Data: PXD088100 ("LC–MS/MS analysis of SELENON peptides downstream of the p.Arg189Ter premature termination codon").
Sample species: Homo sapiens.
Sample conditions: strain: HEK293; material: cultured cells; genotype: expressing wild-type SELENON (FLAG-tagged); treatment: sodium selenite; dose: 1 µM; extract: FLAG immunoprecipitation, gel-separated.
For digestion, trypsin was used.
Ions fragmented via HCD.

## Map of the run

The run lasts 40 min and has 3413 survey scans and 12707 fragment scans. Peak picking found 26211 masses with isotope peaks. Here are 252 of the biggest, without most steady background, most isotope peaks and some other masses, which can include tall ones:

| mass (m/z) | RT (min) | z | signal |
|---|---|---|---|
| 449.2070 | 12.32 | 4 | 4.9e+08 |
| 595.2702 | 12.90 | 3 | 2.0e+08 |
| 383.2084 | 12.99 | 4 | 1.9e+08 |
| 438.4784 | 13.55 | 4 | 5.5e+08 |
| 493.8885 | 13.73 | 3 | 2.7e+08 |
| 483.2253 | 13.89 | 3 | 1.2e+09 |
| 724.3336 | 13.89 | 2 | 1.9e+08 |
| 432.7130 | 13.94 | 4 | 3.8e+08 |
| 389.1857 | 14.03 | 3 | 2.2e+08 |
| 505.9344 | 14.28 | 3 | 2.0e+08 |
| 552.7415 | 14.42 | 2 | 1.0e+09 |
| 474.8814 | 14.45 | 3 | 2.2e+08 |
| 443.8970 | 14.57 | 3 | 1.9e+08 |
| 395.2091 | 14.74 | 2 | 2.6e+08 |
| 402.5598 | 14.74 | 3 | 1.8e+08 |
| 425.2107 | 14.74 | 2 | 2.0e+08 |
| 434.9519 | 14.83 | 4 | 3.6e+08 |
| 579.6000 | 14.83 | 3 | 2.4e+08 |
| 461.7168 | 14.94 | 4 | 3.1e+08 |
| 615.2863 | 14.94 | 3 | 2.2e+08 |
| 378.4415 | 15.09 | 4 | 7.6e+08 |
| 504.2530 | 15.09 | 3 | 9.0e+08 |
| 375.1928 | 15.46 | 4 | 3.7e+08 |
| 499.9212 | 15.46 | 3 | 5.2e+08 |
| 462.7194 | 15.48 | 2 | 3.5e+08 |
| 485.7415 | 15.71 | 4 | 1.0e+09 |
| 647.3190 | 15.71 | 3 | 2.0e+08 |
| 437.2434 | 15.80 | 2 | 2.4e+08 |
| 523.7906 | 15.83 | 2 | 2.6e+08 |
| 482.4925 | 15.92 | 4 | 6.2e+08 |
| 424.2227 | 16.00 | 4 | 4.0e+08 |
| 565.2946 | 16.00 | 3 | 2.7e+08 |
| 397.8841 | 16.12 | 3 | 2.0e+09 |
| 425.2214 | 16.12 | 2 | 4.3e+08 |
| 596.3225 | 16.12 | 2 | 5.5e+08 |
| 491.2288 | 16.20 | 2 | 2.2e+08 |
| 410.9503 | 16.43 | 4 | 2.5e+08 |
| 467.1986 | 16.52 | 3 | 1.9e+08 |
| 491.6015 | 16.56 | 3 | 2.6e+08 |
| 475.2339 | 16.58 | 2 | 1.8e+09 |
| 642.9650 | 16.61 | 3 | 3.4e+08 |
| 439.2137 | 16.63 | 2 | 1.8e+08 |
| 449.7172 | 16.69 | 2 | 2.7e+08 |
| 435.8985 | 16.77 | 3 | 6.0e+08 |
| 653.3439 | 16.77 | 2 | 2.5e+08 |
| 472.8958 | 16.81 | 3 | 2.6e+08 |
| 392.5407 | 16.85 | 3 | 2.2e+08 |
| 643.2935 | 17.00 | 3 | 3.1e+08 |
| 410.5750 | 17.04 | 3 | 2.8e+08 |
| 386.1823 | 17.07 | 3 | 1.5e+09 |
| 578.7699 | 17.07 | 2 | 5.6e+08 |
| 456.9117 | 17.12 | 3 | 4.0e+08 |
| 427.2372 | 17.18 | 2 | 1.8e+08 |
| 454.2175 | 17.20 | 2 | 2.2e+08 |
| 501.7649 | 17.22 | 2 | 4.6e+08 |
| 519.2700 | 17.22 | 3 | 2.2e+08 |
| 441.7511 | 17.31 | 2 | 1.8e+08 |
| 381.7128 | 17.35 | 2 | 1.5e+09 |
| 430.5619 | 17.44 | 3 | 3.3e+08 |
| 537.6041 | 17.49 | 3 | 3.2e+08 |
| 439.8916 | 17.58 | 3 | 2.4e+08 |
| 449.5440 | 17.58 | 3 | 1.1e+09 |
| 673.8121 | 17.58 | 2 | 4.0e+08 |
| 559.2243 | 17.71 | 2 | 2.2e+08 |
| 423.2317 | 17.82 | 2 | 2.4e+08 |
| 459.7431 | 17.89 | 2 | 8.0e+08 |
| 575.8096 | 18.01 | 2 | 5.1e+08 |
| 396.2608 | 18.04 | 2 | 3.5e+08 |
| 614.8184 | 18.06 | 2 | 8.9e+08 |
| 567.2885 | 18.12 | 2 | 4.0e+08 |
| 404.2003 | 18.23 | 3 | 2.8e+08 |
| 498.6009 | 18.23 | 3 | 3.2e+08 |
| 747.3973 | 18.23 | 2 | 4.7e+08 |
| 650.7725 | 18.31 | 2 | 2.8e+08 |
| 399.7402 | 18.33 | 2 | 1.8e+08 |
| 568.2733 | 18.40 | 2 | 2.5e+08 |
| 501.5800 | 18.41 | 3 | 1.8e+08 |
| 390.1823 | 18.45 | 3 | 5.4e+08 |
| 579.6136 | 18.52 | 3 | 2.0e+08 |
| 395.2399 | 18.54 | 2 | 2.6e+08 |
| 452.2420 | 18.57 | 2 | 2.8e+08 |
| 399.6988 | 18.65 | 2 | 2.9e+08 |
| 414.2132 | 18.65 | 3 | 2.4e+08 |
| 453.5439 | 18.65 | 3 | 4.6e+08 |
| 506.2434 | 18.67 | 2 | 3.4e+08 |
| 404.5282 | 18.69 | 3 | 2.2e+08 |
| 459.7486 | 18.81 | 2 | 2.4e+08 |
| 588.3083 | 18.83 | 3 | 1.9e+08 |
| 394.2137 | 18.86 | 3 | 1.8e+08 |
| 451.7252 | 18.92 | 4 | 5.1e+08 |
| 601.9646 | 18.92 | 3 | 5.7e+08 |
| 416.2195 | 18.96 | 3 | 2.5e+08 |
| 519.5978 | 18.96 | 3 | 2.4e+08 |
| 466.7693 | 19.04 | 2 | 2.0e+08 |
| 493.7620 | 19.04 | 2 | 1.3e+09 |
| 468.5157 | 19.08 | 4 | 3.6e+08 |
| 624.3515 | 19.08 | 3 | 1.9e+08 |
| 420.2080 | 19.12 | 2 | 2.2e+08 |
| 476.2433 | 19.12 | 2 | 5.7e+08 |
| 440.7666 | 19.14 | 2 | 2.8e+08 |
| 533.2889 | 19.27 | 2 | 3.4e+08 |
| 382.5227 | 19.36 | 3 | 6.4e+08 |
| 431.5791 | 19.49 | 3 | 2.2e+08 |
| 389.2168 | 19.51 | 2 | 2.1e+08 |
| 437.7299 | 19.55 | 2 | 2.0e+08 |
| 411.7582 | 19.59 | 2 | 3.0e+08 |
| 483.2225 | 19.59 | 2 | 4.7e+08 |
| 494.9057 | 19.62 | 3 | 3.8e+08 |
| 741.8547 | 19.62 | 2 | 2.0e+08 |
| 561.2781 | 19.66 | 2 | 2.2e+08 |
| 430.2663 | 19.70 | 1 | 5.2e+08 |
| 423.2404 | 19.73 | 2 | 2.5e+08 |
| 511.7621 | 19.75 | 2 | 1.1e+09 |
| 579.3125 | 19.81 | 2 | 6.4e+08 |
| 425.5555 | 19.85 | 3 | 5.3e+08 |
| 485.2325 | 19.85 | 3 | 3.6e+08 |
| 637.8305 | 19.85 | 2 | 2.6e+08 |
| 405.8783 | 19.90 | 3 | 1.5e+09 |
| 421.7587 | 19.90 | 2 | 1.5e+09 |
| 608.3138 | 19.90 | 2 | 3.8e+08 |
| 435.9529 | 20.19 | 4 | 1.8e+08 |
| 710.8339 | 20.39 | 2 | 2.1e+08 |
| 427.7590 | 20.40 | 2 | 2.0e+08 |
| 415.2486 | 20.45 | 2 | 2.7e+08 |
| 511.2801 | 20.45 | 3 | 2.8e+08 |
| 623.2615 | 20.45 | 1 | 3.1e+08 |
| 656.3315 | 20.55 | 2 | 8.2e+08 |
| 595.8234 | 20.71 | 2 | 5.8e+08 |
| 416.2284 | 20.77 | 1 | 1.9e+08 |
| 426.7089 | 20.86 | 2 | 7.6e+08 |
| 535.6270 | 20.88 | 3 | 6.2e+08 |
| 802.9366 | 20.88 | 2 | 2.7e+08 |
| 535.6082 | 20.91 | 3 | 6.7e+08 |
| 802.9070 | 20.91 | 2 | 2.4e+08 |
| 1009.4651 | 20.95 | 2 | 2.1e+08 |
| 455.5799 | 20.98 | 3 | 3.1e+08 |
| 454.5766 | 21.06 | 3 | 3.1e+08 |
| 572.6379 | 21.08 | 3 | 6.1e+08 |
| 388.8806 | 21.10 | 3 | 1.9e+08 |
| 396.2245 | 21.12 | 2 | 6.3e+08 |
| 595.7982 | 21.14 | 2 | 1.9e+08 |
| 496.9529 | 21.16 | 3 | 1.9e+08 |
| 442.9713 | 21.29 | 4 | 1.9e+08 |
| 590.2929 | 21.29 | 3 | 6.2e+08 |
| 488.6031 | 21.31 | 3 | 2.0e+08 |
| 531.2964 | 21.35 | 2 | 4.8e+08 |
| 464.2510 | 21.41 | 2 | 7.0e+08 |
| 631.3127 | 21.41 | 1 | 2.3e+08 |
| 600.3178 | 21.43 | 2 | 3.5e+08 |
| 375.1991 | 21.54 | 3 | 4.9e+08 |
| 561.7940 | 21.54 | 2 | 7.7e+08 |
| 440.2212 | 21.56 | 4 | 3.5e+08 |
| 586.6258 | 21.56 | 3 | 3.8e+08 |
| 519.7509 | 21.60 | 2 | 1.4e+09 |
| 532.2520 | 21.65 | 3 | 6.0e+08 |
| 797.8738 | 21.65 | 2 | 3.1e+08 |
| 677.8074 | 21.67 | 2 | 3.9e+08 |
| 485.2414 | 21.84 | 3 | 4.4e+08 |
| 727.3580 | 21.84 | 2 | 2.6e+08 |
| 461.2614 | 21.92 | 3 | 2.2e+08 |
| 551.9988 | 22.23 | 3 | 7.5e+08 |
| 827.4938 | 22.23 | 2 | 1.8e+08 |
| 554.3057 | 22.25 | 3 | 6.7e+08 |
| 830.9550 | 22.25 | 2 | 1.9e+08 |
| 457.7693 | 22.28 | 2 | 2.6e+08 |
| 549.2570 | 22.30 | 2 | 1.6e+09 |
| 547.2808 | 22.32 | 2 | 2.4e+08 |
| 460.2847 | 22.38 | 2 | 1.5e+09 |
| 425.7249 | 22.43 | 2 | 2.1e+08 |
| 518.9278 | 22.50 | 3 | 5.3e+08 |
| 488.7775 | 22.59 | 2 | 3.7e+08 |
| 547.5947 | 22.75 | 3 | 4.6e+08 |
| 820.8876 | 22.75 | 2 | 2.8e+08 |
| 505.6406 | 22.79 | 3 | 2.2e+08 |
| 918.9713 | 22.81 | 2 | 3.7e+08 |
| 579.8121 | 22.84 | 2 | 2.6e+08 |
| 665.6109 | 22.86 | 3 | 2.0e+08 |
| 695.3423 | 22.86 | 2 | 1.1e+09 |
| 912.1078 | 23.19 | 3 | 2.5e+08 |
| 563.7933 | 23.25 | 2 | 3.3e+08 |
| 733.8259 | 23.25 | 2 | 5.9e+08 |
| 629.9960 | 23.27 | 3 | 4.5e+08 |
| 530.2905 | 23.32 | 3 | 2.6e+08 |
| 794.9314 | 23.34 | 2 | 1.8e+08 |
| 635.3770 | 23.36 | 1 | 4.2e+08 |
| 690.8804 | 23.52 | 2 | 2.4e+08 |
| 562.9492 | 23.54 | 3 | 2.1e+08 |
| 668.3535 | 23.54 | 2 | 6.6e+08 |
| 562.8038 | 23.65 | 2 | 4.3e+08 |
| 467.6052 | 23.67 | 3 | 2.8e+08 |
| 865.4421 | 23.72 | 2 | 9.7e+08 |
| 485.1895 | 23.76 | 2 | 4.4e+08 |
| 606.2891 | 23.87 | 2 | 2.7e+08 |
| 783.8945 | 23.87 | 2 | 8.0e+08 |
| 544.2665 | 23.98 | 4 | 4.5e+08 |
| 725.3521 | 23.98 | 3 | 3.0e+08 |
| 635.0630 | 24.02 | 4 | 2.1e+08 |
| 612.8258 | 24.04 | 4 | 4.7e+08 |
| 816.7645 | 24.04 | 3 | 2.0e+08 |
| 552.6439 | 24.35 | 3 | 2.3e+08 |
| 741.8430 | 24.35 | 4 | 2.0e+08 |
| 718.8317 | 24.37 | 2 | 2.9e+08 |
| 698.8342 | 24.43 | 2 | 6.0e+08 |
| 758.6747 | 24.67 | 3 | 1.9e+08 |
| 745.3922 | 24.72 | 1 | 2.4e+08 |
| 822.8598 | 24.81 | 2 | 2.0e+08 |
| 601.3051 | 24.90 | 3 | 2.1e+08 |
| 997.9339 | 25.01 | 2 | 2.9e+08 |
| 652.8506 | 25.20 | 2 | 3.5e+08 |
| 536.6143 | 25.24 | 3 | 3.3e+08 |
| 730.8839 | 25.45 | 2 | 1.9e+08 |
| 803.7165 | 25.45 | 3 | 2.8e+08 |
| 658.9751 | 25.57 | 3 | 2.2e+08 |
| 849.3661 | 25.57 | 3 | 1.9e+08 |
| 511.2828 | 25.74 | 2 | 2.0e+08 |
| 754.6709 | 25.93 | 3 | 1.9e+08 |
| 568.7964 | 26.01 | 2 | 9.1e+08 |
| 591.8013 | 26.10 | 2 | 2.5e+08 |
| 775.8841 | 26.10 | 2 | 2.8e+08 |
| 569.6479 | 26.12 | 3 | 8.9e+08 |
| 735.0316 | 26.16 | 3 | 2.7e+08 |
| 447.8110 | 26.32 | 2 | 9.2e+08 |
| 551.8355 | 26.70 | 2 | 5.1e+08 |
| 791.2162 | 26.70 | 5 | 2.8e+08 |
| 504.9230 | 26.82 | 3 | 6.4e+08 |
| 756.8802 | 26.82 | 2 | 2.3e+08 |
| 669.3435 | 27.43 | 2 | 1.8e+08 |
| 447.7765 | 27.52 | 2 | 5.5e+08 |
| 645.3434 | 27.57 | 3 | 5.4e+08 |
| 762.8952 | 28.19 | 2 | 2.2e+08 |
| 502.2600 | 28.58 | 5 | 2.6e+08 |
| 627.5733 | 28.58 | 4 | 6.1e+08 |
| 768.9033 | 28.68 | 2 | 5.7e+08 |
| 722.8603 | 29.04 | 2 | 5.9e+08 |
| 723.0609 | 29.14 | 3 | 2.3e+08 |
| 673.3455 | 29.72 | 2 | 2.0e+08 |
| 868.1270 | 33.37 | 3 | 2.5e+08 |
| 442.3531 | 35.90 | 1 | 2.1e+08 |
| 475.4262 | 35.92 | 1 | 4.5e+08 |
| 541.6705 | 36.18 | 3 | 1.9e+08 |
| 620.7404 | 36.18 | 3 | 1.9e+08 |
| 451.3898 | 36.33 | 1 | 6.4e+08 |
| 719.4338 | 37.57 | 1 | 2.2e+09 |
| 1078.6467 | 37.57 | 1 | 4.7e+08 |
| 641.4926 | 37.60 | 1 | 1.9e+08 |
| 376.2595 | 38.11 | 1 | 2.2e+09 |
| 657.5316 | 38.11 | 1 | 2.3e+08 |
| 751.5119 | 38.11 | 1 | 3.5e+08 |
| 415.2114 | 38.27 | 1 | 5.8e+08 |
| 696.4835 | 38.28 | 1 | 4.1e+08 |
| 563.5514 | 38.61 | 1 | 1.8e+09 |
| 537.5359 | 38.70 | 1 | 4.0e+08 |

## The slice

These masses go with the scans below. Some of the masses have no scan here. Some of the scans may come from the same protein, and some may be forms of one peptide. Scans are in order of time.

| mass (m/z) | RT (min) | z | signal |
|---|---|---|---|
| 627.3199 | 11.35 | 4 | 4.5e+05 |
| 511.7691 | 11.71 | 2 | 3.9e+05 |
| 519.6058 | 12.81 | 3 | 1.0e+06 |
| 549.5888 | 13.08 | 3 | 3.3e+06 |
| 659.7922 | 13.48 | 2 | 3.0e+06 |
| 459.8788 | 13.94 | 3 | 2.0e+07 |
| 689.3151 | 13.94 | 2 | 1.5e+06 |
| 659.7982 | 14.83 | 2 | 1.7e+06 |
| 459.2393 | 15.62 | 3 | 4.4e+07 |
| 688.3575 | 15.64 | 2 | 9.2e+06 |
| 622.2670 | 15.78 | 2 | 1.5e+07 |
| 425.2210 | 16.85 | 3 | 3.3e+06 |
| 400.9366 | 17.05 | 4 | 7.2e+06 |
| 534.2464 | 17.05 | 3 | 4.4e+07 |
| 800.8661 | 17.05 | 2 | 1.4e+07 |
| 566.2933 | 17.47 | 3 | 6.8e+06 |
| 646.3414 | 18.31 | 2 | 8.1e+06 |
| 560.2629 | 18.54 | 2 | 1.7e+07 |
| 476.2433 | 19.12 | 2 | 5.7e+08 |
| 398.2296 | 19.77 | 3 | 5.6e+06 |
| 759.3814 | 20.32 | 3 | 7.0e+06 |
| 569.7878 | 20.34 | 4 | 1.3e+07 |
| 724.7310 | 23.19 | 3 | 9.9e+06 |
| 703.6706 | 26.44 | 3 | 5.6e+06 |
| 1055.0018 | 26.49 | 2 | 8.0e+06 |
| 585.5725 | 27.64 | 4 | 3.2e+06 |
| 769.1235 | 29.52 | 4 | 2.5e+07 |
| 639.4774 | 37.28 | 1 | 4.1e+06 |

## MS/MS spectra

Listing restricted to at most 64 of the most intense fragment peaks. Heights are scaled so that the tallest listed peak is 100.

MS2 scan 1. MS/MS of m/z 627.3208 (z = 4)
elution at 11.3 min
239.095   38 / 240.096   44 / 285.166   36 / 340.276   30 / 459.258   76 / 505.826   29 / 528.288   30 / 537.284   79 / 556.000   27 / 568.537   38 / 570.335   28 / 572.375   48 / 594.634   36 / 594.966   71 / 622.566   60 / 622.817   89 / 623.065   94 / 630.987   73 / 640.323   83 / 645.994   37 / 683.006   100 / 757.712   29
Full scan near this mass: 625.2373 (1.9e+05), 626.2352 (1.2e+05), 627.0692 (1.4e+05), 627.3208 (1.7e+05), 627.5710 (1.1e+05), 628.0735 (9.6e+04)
Fragment ions: nothing assigned
Match: no peptide assigned

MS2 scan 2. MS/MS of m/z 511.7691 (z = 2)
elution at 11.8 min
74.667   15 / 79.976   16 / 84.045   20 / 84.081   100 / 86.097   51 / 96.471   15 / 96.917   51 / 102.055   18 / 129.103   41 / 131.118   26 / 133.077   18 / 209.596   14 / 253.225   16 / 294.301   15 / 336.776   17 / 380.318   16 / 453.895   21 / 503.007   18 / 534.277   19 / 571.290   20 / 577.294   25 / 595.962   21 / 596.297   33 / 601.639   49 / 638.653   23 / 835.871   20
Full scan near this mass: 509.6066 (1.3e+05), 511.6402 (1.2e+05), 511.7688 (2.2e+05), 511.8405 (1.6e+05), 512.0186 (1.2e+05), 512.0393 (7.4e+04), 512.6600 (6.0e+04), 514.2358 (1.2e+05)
Fragment ions:
534.277: y4+
129.103: y1-H2O+
84.081: imm. K-NH3
86.097: imm. L/I
Match: TSATKNC(+57.02)LK, probability 60%

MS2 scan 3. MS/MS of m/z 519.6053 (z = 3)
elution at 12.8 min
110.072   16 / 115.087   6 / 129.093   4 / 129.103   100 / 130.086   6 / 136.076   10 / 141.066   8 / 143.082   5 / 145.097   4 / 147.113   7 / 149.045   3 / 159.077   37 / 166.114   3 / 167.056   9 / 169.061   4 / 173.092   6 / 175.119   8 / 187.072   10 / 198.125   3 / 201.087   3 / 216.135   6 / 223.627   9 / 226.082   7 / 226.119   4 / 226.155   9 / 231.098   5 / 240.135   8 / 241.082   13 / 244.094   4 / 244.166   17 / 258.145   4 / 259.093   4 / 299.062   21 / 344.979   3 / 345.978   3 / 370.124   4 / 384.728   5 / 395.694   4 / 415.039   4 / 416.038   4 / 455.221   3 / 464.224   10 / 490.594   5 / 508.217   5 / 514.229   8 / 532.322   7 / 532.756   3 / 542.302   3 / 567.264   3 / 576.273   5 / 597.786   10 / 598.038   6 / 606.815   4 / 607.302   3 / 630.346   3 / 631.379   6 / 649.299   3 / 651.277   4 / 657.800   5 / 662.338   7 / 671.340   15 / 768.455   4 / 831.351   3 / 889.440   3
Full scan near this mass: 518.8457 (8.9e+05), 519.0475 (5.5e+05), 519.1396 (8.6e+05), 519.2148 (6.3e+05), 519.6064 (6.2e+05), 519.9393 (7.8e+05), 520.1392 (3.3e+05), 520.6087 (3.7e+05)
Fragment ions:
147.113: y1+ +K
532.322: y4+ +TQR
631.379: y5+ +V
768.455: y6+ +H
384.728: y6++
542.302: y9++ +ESV
606.815: y10++ +E
671.340: y11++ +E
490.594: y12+++ +K
216.135: b2+ +SK
173.092: b3++ +E
129.103: y1-H2O+
130.086: y1-NH3+
662.338: y11-H2O++
198.125: b2-H2O+
110.072: imm. H
Match: SKEEESVHVTQRK, probability 99%

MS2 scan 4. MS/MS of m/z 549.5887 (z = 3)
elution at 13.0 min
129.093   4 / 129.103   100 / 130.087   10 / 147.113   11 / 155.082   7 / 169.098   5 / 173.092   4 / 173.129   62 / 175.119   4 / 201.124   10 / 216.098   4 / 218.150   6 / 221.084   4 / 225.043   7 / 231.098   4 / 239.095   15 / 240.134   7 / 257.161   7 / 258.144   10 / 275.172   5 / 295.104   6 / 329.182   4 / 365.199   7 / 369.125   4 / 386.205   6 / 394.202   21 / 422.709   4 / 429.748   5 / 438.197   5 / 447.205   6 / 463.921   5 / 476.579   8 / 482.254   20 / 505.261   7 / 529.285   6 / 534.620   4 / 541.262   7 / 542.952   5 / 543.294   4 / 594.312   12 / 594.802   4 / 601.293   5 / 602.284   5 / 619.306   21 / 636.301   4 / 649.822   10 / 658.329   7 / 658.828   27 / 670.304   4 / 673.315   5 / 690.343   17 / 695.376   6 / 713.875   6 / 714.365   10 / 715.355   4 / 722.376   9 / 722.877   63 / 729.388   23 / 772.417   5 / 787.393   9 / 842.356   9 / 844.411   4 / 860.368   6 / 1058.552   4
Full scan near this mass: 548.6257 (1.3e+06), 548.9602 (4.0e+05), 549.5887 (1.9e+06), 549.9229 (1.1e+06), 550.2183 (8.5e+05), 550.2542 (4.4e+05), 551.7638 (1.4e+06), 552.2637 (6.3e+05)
Fragment ions:
147.113: y1+ +K
275.172: y2+ +Q
505.261: y4+ +TE
619.306: y5+ +N
690.343: y6+ +A
787.393: y7+ +P
394.202: y7++
844.411: y8+ +G
422.709: y8++
329.182: b3+ +EAK
860.368: b8+
129.103: y1-H2O+
130.087: y1-NH3+
257.161: y2-H2O+
258.144: y2-NH3+
386.205: y3-H2O+
601.293: y5-H2O+
602.284: y5-NH3+
673.315: y6-NH3+
541.262: b5-H2O+
670.304: b6-H2O+
842.356: b8-H2O+
173.092: a2+
Match: EAKTEEDGPANTEQK, probability 99%

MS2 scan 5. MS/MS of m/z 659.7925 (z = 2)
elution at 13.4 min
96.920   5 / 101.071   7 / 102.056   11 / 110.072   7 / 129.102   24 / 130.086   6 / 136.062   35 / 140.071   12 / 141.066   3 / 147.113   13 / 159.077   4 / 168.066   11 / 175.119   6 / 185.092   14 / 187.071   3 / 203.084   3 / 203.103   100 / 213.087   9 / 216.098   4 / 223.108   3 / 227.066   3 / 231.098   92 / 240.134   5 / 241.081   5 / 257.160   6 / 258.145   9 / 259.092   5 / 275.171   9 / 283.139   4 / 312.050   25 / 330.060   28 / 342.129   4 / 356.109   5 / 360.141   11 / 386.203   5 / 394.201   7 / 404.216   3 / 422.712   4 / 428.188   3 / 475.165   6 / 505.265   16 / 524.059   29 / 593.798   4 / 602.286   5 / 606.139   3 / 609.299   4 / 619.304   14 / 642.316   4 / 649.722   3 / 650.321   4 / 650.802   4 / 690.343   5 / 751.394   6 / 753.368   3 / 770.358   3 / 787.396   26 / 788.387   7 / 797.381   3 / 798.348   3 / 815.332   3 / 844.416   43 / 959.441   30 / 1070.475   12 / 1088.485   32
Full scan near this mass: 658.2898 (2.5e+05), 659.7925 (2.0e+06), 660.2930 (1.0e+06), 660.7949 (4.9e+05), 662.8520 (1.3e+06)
Against scan 4, the neutral mass is about 328.17 Da lighter. The peaks in common include scan 4's y2+, y4+, y5+, y6+, y7+, y7++, y8+ and y8++.
Fragment ions:
147.113: y1+ +K
275.171: y2+ +Q
404.216: y3+ +E
505.265: y4+ +T
619.304: y5+ +N
690.343: y6+ +A
787.396: y7+ +P
394.201: y7++
844.416: y8+ +G
422.712: y8++
959.441: y9+ +D
1088.485: y10+ +E
231.098: b2+ +TE
360.141: b3+ +E
475.165: b4+ +D
129.102: y1-H2O+
130.086: y1-NH3+
257.160: y2-H2O+
258.145: y2-NH3+
386.203: y3-H2O+
1070.475: y10-H2O+
213.087: b2-H2O+
342.129: b3-H2O+
203.103: a2+
216.098: internal NT
241.081: internal EE-H2O
259.092: internal EE
283.139: internal PAN
101.071: imm. Q
102.056: imm. E
Match: TEEDGPANTEQK, probability 99%

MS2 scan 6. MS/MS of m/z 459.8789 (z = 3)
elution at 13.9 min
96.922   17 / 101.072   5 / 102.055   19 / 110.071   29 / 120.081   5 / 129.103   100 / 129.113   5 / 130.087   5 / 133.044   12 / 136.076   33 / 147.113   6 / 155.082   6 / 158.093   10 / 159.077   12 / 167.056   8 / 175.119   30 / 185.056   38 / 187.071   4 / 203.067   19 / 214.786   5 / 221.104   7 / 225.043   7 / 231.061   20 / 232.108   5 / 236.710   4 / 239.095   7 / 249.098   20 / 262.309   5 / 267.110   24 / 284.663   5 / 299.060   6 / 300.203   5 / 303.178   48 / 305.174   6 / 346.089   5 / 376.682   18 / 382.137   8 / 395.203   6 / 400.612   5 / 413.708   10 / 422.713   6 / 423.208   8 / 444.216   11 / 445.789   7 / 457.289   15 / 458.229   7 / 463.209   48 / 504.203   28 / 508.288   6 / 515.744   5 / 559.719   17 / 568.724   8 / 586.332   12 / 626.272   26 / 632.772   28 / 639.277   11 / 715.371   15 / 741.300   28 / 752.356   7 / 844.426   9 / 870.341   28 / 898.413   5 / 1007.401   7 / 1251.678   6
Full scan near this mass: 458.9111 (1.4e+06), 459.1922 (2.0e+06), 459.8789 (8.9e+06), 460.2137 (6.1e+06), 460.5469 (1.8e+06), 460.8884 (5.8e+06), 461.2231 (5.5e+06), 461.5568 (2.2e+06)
Fragment ions:
175.119: y1+ +R
303.178: y3+ +GA
463.209: y4+ +C(+57.02)
232.108: y4++
626.272: y5+ +Y
741.300: y6+ +D
870.341: y7+ +E
1007.401: y8+ +H
504.203: y8++
568.724: y9++ +E
632.772: y10++ +K
508.288: b4+
752.356: b6+ +ED
376.682: b6++
158.093: y1-NH3+
559.719: y9-H2O++
249.098: internal EH-H2O
267.110: internal EH
382.137: internal HED
395.203: internal KEH
102.055: imm. E
110.071: imm. H
129.113: imm. R
133.044: imm. C(cam)
136.076: imm. Y
Match: LKEHEDYC(+57.02)GAR, probability 99%

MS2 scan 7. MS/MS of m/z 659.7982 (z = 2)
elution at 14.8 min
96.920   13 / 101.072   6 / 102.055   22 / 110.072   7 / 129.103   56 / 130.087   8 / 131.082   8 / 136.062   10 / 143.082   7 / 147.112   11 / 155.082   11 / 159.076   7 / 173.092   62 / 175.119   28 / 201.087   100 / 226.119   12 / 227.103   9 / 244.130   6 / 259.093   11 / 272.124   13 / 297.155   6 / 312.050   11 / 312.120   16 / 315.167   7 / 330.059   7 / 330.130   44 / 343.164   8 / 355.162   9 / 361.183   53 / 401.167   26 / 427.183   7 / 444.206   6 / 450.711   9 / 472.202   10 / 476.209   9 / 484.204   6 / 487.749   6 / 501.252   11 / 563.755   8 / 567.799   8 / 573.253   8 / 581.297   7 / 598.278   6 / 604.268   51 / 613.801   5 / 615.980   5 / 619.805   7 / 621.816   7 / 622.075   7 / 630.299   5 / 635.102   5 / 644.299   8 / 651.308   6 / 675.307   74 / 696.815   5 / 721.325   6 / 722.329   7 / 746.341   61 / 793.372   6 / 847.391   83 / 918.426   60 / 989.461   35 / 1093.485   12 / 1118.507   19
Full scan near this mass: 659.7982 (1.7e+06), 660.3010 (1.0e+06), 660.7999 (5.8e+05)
Fragment ions:
175.119: y1+ +R
361.183: y3+ +GE
476.209: y4+ +D
604.268: y6+ +GA
675.307: y7+ +A
746.341: y8+ +A
847.391: y9+ +T
918.426: y10+ +A
989.461: y11+ +A
1118.507: y12+ +E
201.087: b2+ +AE
330.130: b3+ +E
401.167: b4+ +A
472.202: b5+ +A
573.253: b6+ +T
450.711: y10-H2O++
312.120: b3-H2O+
173.092: a2+
444.206: a5+
143.082: internal AA
226.119: internal AAT-H2O
244.130: internal AAT
259.093: internal EE
272.124: internal EAA
315.167: internal AATA
102.055: imm. E
Match: AEEAATAAGADGER, probability 99%

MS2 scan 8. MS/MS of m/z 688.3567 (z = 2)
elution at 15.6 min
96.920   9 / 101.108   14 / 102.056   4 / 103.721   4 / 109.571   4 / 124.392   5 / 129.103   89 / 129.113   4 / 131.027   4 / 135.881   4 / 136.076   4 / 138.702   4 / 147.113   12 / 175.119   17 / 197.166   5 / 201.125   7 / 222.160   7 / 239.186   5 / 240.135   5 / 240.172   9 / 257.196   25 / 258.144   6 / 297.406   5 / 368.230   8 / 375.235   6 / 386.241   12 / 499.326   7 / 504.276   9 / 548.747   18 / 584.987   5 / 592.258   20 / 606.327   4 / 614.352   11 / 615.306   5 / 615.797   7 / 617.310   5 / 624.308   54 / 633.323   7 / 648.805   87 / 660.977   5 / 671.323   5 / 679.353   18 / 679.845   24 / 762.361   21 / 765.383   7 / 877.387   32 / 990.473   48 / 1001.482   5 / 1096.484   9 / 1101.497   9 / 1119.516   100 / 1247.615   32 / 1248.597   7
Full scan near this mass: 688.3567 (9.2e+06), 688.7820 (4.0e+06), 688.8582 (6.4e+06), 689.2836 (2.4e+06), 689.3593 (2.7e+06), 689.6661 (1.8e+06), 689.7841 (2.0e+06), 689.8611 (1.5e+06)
Fragment ions:
175.119: y1+ +R
375.235: y3+ +SI
504.276: y4+ +E
633.323: y5+ +E
762.361: y6+ +E
877.387: y7+ +D
990.473: y8+ +L
1119.516: y9+ +E
1247.615: y10+ +K
624.308: y10++
257.196: b2+ +KK
386.241: b3+ +E
499.326: b4+ +L
614.352: b5+ +D
1001.482: b8+ +EEE
615.306: y5-H2O+
1101.497: y9-H2O+
615.797: y10-NH3++
239.186: b2-H2O+
240.172: b2-NH3+
368.230: b3-H2O+
101.108: a1+
679.353: precursor-H2O++
679.845: precursor-NH3++
201.125: internal SI
240.135: internal KE-H2O
258.144: internal KE
102.056: imm. E
129.113: imm. R
Match: KKELDEEESIR, probability 99%

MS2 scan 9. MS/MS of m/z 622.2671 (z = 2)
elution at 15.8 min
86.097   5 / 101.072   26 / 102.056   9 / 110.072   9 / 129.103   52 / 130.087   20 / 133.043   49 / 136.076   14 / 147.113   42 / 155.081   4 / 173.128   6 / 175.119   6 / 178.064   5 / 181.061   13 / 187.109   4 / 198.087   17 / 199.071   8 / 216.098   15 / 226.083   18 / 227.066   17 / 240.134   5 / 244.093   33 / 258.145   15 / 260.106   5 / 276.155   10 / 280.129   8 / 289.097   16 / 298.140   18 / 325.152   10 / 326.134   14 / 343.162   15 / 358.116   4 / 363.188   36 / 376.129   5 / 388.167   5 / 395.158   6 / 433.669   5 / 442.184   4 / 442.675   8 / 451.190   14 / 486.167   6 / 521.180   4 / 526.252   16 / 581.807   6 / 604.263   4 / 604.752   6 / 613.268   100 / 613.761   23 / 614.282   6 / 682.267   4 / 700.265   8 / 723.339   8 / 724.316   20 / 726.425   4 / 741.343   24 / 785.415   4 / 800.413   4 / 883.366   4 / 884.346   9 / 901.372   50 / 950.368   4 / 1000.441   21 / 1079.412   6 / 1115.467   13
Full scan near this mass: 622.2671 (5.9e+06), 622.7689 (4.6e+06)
Fragment ions:
147.113: y1+ +K
276.155: y2+ +E
363.188: y3+ +S
526.252: y4+ +Y
741.343: y6+ +QS
901.372: y7+ +C(+57.02)
451.190: y7++
1000.441: y8+ +V
1115.467: y9+ +D
244.093: b2+ +QD
343.162: b3+ +V
129.103: y1-H2O+
130.087: y1-NH3+
258.145: y2-H2O+
298.140: y5-H2O++
724.316: y6-NH3+
883.366: y7-H2O+
884.346: y7-NH3+
442.184: y7-H2O++
442.675: y7-NH3++
226.083: b2-H2O+
227.066: b2-NH3+
325.152: b3-H2O+
326.134: b3-NH3+
486.167: b4-NH3+
950.368: b8-H2O+
1079.412: b9-H2O+
101.072: a1+
216.098: a2+
613.268: precursor-H2O++
260.106: internal VC(+57.02)
289.097: internal C(+57.02)Q
358.116: internal C(+57.02)QS-H2O
376.129: internal C(+57.02)QS
388.167: internal VC(+57.02)Q
102.056: imm. E
133.043: imm. C(cam)
136.076: imm. Y
Match: QDVC(+57.02)QSYSEK, probability 99%

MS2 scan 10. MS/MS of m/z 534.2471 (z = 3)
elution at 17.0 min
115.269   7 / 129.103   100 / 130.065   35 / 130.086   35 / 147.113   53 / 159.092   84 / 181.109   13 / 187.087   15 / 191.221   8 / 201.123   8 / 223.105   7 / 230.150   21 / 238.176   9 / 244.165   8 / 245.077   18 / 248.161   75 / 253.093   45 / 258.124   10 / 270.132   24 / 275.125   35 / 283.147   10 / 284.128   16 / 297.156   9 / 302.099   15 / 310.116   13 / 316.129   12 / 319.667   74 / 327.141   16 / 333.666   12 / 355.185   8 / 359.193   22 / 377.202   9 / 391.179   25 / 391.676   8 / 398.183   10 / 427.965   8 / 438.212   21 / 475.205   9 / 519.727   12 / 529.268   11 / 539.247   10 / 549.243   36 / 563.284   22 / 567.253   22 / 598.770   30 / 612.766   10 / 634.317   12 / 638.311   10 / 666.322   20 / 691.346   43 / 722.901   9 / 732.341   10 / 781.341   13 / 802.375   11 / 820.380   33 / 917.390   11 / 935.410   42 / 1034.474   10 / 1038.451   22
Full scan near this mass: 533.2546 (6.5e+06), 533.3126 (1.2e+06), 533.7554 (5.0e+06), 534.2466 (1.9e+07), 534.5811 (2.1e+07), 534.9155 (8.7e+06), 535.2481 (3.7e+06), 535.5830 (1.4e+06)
Fragment ions:
147.113: y1+ +K
248.161: y2+ +T
377.202: y3+ +E
563.284: y4+ +W
634.317: y5+ +A
691.346: y6+ +G
820.380: y7+ +E
935.410: y8+ +D
1034.474: y9+ +V
732.341: y13++
253.093: b2+ +HD
310.116: b3+ +G
438.212: b4+ +K
567.253: b5+ +E
284.128: b5++
666.322: b6+ +V
333.666: b6++
781.341: b7+ +D
391.179: b7++
1038.451: b10+ +EGA
519.727: b10++
612.766: b11++ +W
129.103: y1-H2O+
130.086: y1-NH3+
230.150: y2-H2O+
359.193: y3-H2O+
802.375: y7-H2O+
917.390: y8-H2O+
549.243: b5-H2O+
275.125: b5-H2O++
475.205: b9-H2O++
245.077: internal DE
258.124: internal AW
302.099: internal DEG
316.129: internal WE
159.092: imm. W
Match: HDGKEVDEGAWETK, probability 99%

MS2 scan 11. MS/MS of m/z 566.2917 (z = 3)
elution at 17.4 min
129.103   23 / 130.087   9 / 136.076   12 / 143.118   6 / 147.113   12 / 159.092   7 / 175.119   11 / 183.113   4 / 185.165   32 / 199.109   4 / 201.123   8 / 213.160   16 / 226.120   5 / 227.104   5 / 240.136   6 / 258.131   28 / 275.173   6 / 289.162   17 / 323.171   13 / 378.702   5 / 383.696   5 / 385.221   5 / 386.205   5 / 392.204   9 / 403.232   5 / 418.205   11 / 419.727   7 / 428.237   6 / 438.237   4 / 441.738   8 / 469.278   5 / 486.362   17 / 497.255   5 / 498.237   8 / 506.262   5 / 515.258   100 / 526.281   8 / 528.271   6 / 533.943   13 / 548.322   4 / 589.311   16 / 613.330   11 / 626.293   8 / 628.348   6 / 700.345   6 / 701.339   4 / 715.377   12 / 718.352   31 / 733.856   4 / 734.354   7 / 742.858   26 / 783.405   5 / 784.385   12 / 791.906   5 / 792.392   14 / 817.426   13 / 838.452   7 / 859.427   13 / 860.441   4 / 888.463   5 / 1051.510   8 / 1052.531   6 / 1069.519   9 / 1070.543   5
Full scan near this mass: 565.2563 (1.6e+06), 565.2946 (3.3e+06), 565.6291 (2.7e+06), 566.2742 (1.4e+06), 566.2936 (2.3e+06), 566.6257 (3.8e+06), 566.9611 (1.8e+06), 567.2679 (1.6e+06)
Fragment ions:
175.119: y1+ +R
289.162: y3+ +GG
418.205: y4+ +E
515.258: y5+ +P
258.131: y5++
628.348: y6+ +L
715.377: y7+ +S
859.427: y9+ +GS
742.858: y14++
792.392: y15++ +V
213.160: b2+ +LV
613.330: b5+ +ERD
419.727: b7++ +PQ
1069.519: b10+ +GSS
733.856: y14-H2O++
1051.510: b10-H2O+
185.165: a2+
183.113: internal SL-H2O
199.109: internal PE-CO
201.123: internal SL
226.120: internal PQ
227.104: internal PE
385.221: internal VER
734.354: y14-H2O++ 13C
Match: LVERDPQGSSLPEGGR, probability 99%

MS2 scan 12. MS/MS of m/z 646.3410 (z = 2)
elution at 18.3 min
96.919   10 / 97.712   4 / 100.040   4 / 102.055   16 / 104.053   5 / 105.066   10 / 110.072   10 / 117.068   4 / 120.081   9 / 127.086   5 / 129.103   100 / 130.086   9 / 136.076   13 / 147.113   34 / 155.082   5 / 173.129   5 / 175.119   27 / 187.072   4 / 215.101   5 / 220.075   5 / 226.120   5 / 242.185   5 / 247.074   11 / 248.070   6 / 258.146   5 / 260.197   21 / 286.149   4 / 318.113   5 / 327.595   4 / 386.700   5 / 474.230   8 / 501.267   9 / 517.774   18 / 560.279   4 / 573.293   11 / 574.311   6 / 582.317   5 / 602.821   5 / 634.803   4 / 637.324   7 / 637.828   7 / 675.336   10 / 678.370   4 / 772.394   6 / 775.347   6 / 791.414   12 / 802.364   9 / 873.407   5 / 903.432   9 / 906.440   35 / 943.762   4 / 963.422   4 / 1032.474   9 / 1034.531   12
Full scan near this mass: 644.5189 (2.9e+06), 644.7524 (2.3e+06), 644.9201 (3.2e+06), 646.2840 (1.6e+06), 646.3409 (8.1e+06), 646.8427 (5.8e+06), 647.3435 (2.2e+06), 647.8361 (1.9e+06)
Fragment ions:
147.113: y1+ +K
260.197: y2+ +L
791.414: y7+
906.440: y8+ +D
1034.531: y9+ +K
517.774: y9++
574.311: y10++ +L
602.821: y11++ +G
258.146: b3+ +SGL
501.267: b5+ +KD
675.336: b7+ +SS
903.432: b9+ +VE
1032.474: b10+ +E
573.293: b11++ +L
129.103: y1-H2O+
130.086: y1-NH3+
242.185: y2-H2O+
117.068: a2+
637.324: precursor-H2O++
637.828: precursor-NH3++
102.055: imm. E
Match: SGLKDSSVEELK, probability 99%
Probable second peptide in the scan: MDATANDVPSDR, 2+, precursor 646.28. Ions: y1+ 175.119, b2+ 247.074, b3+ 318.113, y4+ 474.230, y7+ 802.364, y8+ 873.407

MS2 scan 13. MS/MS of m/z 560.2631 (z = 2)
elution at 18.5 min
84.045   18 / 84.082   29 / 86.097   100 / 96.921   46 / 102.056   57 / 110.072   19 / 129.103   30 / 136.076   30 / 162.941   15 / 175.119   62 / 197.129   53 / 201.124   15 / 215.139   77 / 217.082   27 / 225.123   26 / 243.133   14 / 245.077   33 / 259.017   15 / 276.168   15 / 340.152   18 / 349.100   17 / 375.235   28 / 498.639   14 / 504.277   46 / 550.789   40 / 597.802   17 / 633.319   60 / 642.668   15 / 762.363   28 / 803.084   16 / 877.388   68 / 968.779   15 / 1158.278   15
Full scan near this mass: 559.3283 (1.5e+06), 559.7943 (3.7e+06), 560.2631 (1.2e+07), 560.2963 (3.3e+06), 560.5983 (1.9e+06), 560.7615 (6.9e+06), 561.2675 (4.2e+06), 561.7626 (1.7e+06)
Relative to scan 8, this peptide measures about 256.19 Da lighter. Shared peaks include that scan's y1+, y3+, y4+, y5+, y6+ and y7+. Shifted by that mass: scan 8's b4+ to 243.133 (b2+ here).
Fragment ions:
175.119: y1+ +R
375.235: y3+ +SI
504.277: y4+ +E
633.319: y5+ +E
762.363: y6+ +E
877.388: y7+ +D
243.133: b2+ +EL
225.123: b2-H2O+
340.152: b3-H2O+
102.056: a1+
215.139: a2+
201.124: internal SI
217.082: internal ES
245.077: internal DE
84.045: imm. E-H2O
86.097: imm. L/I
Match: ELDEEESIR, probability 99%

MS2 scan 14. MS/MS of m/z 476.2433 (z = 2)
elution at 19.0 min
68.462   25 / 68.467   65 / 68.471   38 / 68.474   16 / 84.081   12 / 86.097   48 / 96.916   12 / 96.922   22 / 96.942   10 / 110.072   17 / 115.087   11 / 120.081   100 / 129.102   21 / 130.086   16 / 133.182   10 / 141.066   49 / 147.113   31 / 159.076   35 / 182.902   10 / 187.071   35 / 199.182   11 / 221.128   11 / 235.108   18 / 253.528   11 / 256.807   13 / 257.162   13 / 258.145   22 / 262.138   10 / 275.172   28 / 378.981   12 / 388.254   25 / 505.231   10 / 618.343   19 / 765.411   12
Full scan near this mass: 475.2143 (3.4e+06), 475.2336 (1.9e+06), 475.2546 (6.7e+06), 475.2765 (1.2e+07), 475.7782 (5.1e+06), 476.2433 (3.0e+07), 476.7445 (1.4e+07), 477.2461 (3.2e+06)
Fragment ions:
147.113: y1+ +K
388.254: y3+ +QL
618.343: y5+ +ET
765.411: y6+ +F
187.071: b2+ +EG
129.102: y1-H2O+
130.086: y1-NH3+
159.076: a2+
84.081: imm. K-NH3
86.097: imm. L/I
120.081: imm. F
Match: EGFETQLK, probability 70%; EGFETLQK, probability 25%
Two adjacent residues could be the other way round.

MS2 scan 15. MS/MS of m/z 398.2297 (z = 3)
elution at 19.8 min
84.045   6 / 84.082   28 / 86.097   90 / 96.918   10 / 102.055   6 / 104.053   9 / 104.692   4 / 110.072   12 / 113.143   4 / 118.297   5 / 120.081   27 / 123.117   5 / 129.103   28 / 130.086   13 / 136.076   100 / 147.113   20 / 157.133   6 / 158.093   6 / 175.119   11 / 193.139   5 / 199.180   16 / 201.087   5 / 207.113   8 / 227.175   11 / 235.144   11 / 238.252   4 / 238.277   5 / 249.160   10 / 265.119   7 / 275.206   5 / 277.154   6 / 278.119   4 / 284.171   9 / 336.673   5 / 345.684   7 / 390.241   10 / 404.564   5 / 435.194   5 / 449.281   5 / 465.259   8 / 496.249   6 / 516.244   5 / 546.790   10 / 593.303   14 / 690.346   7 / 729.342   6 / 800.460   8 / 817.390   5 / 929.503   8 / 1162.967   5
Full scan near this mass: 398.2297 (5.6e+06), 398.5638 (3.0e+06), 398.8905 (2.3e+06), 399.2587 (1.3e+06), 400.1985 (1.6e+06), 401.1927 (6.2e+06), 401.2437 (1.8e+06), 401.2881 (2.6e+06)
Fragment ions:
147.113: y1+ +K
284.171: y2+ +H
496.249: y4+ +PD
593.303: y5+ +P
690.346: y6+ +P
345.684: y6++
227.175: b2+ +II
390.241: b3+ +Y
129.103: y1-H2O+
130.086: y1-NH3+
336.673: y6-H2O++
199.180: a2+
249.160: internal IY-CO
277.154: internal IY
84.082: imm. K-NH3
86.097: imm. L/I
110.072: imm. H
136.076: imm. Y
Match: IIYIPPPDHK, probability 99%

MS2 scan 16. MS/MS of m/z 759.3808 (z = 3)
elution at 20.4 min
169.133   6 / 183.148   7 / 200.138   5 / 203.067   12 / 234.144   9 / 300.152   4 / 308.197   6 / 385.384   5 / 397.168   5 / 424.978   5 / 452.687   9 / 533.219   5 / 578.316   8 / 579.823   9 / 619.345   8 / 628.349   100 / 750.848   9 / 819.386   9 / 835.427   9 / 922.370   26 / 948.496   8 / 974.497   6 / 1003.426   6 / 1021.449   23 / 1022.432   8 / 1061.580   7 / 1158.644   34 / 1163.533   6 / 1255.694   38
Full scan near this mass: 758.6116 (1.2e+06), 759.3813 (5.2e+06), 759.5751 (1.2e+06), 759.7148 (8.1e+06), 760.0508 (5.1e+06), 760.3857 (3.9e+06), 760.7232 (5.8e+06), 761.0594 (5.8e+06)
Fragment ions:
234.144: y2+ +SK
578.316: y5+ +TDK
835.427: y7+ +QE
948.496: y8+ +L
1061.580: y9+ +I
1158.644: y10+ +P
579.823: y10++
1255.694: y11+ +P
628.349: y11++
203.067: b2+ +SD
533.219: b5+ +SDK
922.370: b9+
1021.449: b10+ +V
619.345: y11-H2O++
452.687: b9-H2O++
1003.426: b10-H2O+
308.197: internal PPI
Match: SDSDKSSSQVPPILQETDKSK, probability 99%

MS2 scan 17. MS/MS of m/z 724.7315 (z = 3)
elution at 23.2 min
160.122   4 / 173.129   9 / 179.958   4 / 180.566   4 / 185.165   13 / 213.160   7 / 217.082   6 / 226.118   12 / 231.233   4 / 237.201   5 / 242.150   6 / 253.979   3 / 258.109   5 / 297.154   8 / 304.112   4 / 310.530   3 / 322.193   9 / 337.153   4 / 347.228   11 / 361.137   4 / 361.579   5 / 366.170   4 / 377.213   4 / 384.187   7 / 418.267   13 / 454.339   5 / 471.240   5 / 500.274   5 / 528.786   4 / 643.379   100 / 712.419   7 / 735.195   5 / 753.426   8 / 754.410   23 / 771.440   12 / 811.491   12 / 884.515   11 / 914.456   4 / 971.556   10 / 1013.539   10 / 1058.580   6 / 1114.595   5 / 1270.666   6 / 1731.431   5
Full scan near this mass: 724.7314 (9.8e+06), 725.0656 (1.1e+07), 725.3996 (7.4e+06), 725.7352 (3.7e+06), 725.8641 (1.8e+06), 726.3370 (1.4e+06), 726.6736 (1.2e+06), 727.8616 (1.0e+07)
Fragment ions:
347.228: y3+ +SLK
418.267: y4+ +A
643.379: y6+ +PQ
322.193: y6++
771.440: y7+ +Q
884.515: y8+ +L
971.556: y9+ +S
1058.580: y10+ +S
213.160: b2+ +VL
454.339: b4+ +KI
712.419: b6+ +EE
811.491: b7+ +V
1013.539: b9+ +SD
1114.595: b10+ +T
753.426: y7-H2O+
754.410: y7-NH3+
377.213: y7-H2O++
1270.666: b12-H2O+
185.165: a2+
217.082: internal DT
226.118: internal QP
242.150: internal LQ
297.154: internal PQA
304.112: internal SDT
384.187: internal PQAS
500.274: internal KIEE
Match: VLKIEEVSDTSSLQPQASLK, probability 99%

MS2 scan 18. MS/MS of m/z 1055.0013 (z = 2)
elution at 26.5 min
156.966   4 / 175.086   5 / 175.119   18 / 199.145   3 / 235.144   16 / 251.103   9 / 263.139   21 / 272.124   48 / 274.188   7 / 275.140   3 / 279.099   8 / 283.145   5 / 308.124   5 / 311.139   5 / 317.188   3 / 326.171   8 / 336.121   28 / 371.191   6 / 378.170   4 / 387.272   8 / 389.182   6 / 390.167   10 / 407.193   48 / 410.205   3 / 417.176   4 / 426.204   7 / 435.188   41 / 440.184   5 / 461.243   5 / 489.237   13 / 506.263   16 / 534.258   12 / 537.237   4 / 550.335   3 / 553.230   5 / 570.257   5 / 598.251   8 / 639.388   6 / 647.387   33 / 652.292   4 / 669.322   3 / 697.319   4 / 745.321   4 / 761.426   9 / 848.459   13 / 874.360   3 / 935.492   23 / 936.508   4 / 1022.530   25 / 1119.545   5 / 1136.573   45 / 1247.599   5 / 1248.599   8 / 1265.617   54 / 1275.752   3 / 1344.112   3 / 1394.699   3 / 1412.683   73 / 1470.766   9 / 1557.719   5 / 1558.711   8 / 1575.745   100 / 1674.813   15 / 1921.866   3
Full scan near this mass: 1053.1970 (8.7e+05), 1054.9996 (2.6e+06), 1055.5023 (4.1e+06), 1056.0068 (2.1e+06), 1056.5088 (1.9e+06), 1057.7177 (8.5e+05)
Fragment ions:
175.119: y1+ +R
274.188: y2+ +V
387.272: y3+ +L
550.335: y4+ +Y
647.387: y5+ +P
761.426: y6+ +N
848.459: y7+ +S
935.492: y8+ +S
1022.530: y9+ +S
1136.573: y10+ +N
1265.617: y11+ +E
1412.683: y12+ +F
1575.745: y13+ +Y
1674.813: y14+ +V
272.124: b3+ +VGD
435.188: b4+ +Y
534.258: b5+ +V
697.319: b6+ +Y
1119.545: y10-NH3+
1247.599: y11-H2O+
1248.599: y11-NH3+
1557.719: y13-H2O+
1558.711: y13-NH3+
417.176: b4-H2O+
407.193: a4+
506.263: a5+
669.322: a6+
235.144: internal YV-CO
251.103: internal DY-CO
263.139: internal YV
279.099: internal DY
283.145: internal YF-CO
311.139: internal YF
336.121: internal GDY
410.205: internal VYF
426.204: internal YVY
440.184: internal YFE
Match: VGDYVYFENSSSNPYLVR, probability 99%

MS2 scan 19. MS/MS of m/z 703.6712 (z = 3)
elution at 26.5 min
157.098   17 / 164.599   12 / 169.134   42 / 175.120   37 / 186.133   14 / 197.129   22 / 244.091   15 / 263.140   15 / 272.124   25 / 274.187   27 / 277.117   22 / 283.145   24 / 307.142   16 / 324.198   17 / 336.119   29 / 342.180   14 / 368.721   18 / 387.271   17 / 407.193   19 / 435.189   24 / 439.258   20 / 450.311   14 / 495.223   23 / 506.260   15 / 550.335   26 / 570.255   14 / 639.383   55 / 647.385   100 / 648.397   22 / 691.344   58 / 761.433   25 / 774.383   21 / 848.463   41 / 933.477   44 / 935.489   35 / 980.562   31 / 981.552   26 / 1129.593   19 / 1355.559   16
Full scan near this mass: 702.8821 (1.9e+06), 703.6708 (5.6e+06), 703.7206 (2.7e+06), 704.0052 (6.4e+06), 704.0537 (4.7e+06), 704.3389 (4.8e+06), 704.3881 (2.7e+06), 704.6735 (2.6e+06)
The same neutral mass as scan 18, in a different charge state and at about the same time. The peaks in common include that scan's y1+, y2+, y3+, y4+, y5+, y6+, y7+ and y8+.
Fragment ions:
175.120: y1+ +R
274.187: y2+ +V
387.271: y3+ +L
550.335: y4+ +Y
647.385: y5+ +P
324.198: y5++
761.433: y6+ +N
848.463: y7+ +S
935.489: y8+ +S
157.098: b2+ +VG
272.124: b3+ +D
435.189: b4+ +Y
407.193: a4+
336.119: internal GDY
Match: VGDYVYFENSSSNPYLVR, probability 99%

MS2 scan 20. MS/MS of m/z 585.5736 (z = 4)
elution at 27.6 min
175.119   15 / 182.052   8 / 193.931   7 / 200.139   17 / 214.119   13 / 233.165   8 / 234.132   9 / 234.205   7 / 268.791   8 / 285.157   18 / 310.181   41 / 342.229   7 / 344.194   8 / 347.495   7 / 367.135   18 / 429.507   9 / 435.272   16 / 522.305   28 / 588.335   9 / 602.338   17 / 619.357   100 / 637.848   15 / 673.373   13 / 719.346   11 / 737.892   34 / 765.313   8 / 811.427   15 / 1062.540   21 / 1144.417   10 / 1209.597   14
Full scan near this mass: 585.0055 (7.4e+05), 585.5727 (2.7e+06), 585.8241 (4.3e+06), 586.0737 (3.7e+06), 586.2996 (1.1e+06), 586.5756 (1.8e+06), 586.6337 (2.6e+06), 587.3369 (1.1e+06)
Fragment ions:
175.119: y1+ +R
435.272: y3+ +FL
522.305: y4+ +S
619.357: y5+ +P
310.181: y5++
214.119: b2+ +VN
285.157: b3+ +A
602.338: b11++
637.848: b12++ +A
673.373: b13++ +A
737.892: b14++ +E
811.427: b15++ +F
200.139: internal AK
Match: VNAKPFVPNVHAAEFVPSFLR, probability 99%

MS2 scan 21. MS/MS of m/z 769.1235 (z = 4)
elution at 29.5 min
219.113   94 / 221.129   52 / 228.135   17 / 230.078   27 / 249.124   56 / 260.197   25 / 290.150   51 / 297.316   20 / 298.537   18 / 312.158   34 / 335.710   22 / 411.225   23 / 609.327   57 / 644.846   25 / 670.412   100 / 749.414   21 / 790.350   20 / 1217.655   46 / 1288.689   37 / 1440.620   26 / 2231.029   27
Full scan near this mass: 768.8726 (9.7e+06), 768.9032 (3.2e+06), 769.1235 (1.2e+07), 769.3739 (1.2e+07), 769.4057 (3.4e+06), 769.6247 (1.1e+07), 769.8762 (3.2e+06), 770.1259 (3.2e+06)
Fragment ions: nothing assigned
Match: no reliable match

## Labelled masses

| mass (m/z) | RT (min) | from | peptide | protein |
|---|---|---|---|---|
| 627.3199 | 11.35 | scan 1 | unlabelled | - |
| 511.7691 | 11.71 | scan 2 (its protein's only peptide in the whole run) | TSATKNC(+57.02)LK (uncertain) | THYN1, if the peptide is right (rests on one peptide) |
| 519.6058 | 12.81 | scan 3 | SKEEESVHVTQRK | ORC3 |
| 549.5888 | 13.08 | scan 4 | EAKTEEDGPANTEQK | ZSCAN18 |
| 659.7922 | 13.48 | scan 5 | TEEDGPANTEQK | ZSCAN18 |
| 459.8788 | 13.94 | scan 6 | LKEHEDYC(+57.02)GAR | TRAFD1 |
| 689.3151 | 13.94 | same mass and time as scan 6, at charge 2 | LKEHEDYC(+57.02)GAR | TRAFD1 |
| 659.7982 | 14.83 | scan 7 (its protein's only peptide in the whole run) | AEEAATAAGADGER | DMWD (rests on one peptide) |
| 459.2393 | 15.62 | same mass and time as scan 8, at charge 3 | KKELDEEESIR | KIFBP |
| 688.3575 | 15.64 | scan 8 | KKELDEEESIR | KIFBP |
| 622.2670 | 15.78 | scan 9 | QDVC(+57.02)QSYSEK | RPAP3 |
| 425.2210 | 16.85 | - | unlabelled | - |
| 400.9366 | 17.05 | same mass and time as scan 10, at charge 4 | HDGKEVDEGAWETK | MTDH |
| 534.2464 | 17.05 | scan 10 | HDGKEVDEGAWETK | MTDH |
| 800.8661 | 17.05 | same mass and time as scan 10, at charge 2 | HDGKEVDEGAWETK | MTDH |
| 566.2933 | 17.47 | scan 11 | LVERDPQGSSLPEGGR | ZSCAN18 |
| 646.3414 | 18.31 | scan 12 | SGLKDSSVEELK | RPAP3 |
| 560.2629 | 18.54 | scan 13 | ELDEEESIR | KIFBP |
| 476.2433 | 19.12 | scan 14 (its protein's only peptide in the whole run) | EGFETQLK (uncertain) | ZNF699, if the peptide is right (rests on one peptide) |
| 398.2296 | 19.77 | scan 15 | IIYIPPPDHK | AFG2B |
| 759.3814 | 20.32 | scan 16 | SDSDKSSSQVPPILQETDKSK | MTDH |
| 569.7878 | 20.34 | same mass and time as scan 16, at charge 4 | SDSDKSSSQVPPILQETDKSK | MTDH |
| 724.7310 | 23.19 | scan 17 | VLKIEEVSDTSSLQPQASLK | RPAP3 |
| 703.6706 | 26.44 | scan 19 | VGDYVYFENSSSNPYLVR | MTA2 |
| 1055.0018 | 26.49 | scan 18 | VGDYVYFENSSSNPYLVR | MTA2 |
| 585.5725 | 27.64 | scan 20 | VNAKPFVPNVHAAEFVPSFLR | GSPT1 (or a close relative) |
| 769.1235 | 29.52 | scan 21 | unlabelled | - |
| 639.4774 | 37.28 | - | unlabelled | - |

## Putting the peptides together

- Scans 4, 5 and 11: 3 peptides of Zinc finger and SCAN domain-containing protein 18 (ZSCAN18, Q8TBC5). These scans cover residues 201-215 and 268-283 of its 510 residues.
- Scans 8 and 13: 2 peptides of KIF-binding protein (KIFBP, Q96EK5). These scans cover residues 349-359 of its 621 residues.
- Scans 9, 12 and 17: 3 peptides of RNA polymerase II-associated protein 3 (RPAP3, Q9H6T3). These scans cover residues 496-525 and 649-660 of its 665 residues.
- Scans 10 and 16: 2 peptides of Protein LYRIC (MTDH, Q86UE4). These scans cover residues 182-195 and 527-547 of its 582 residues.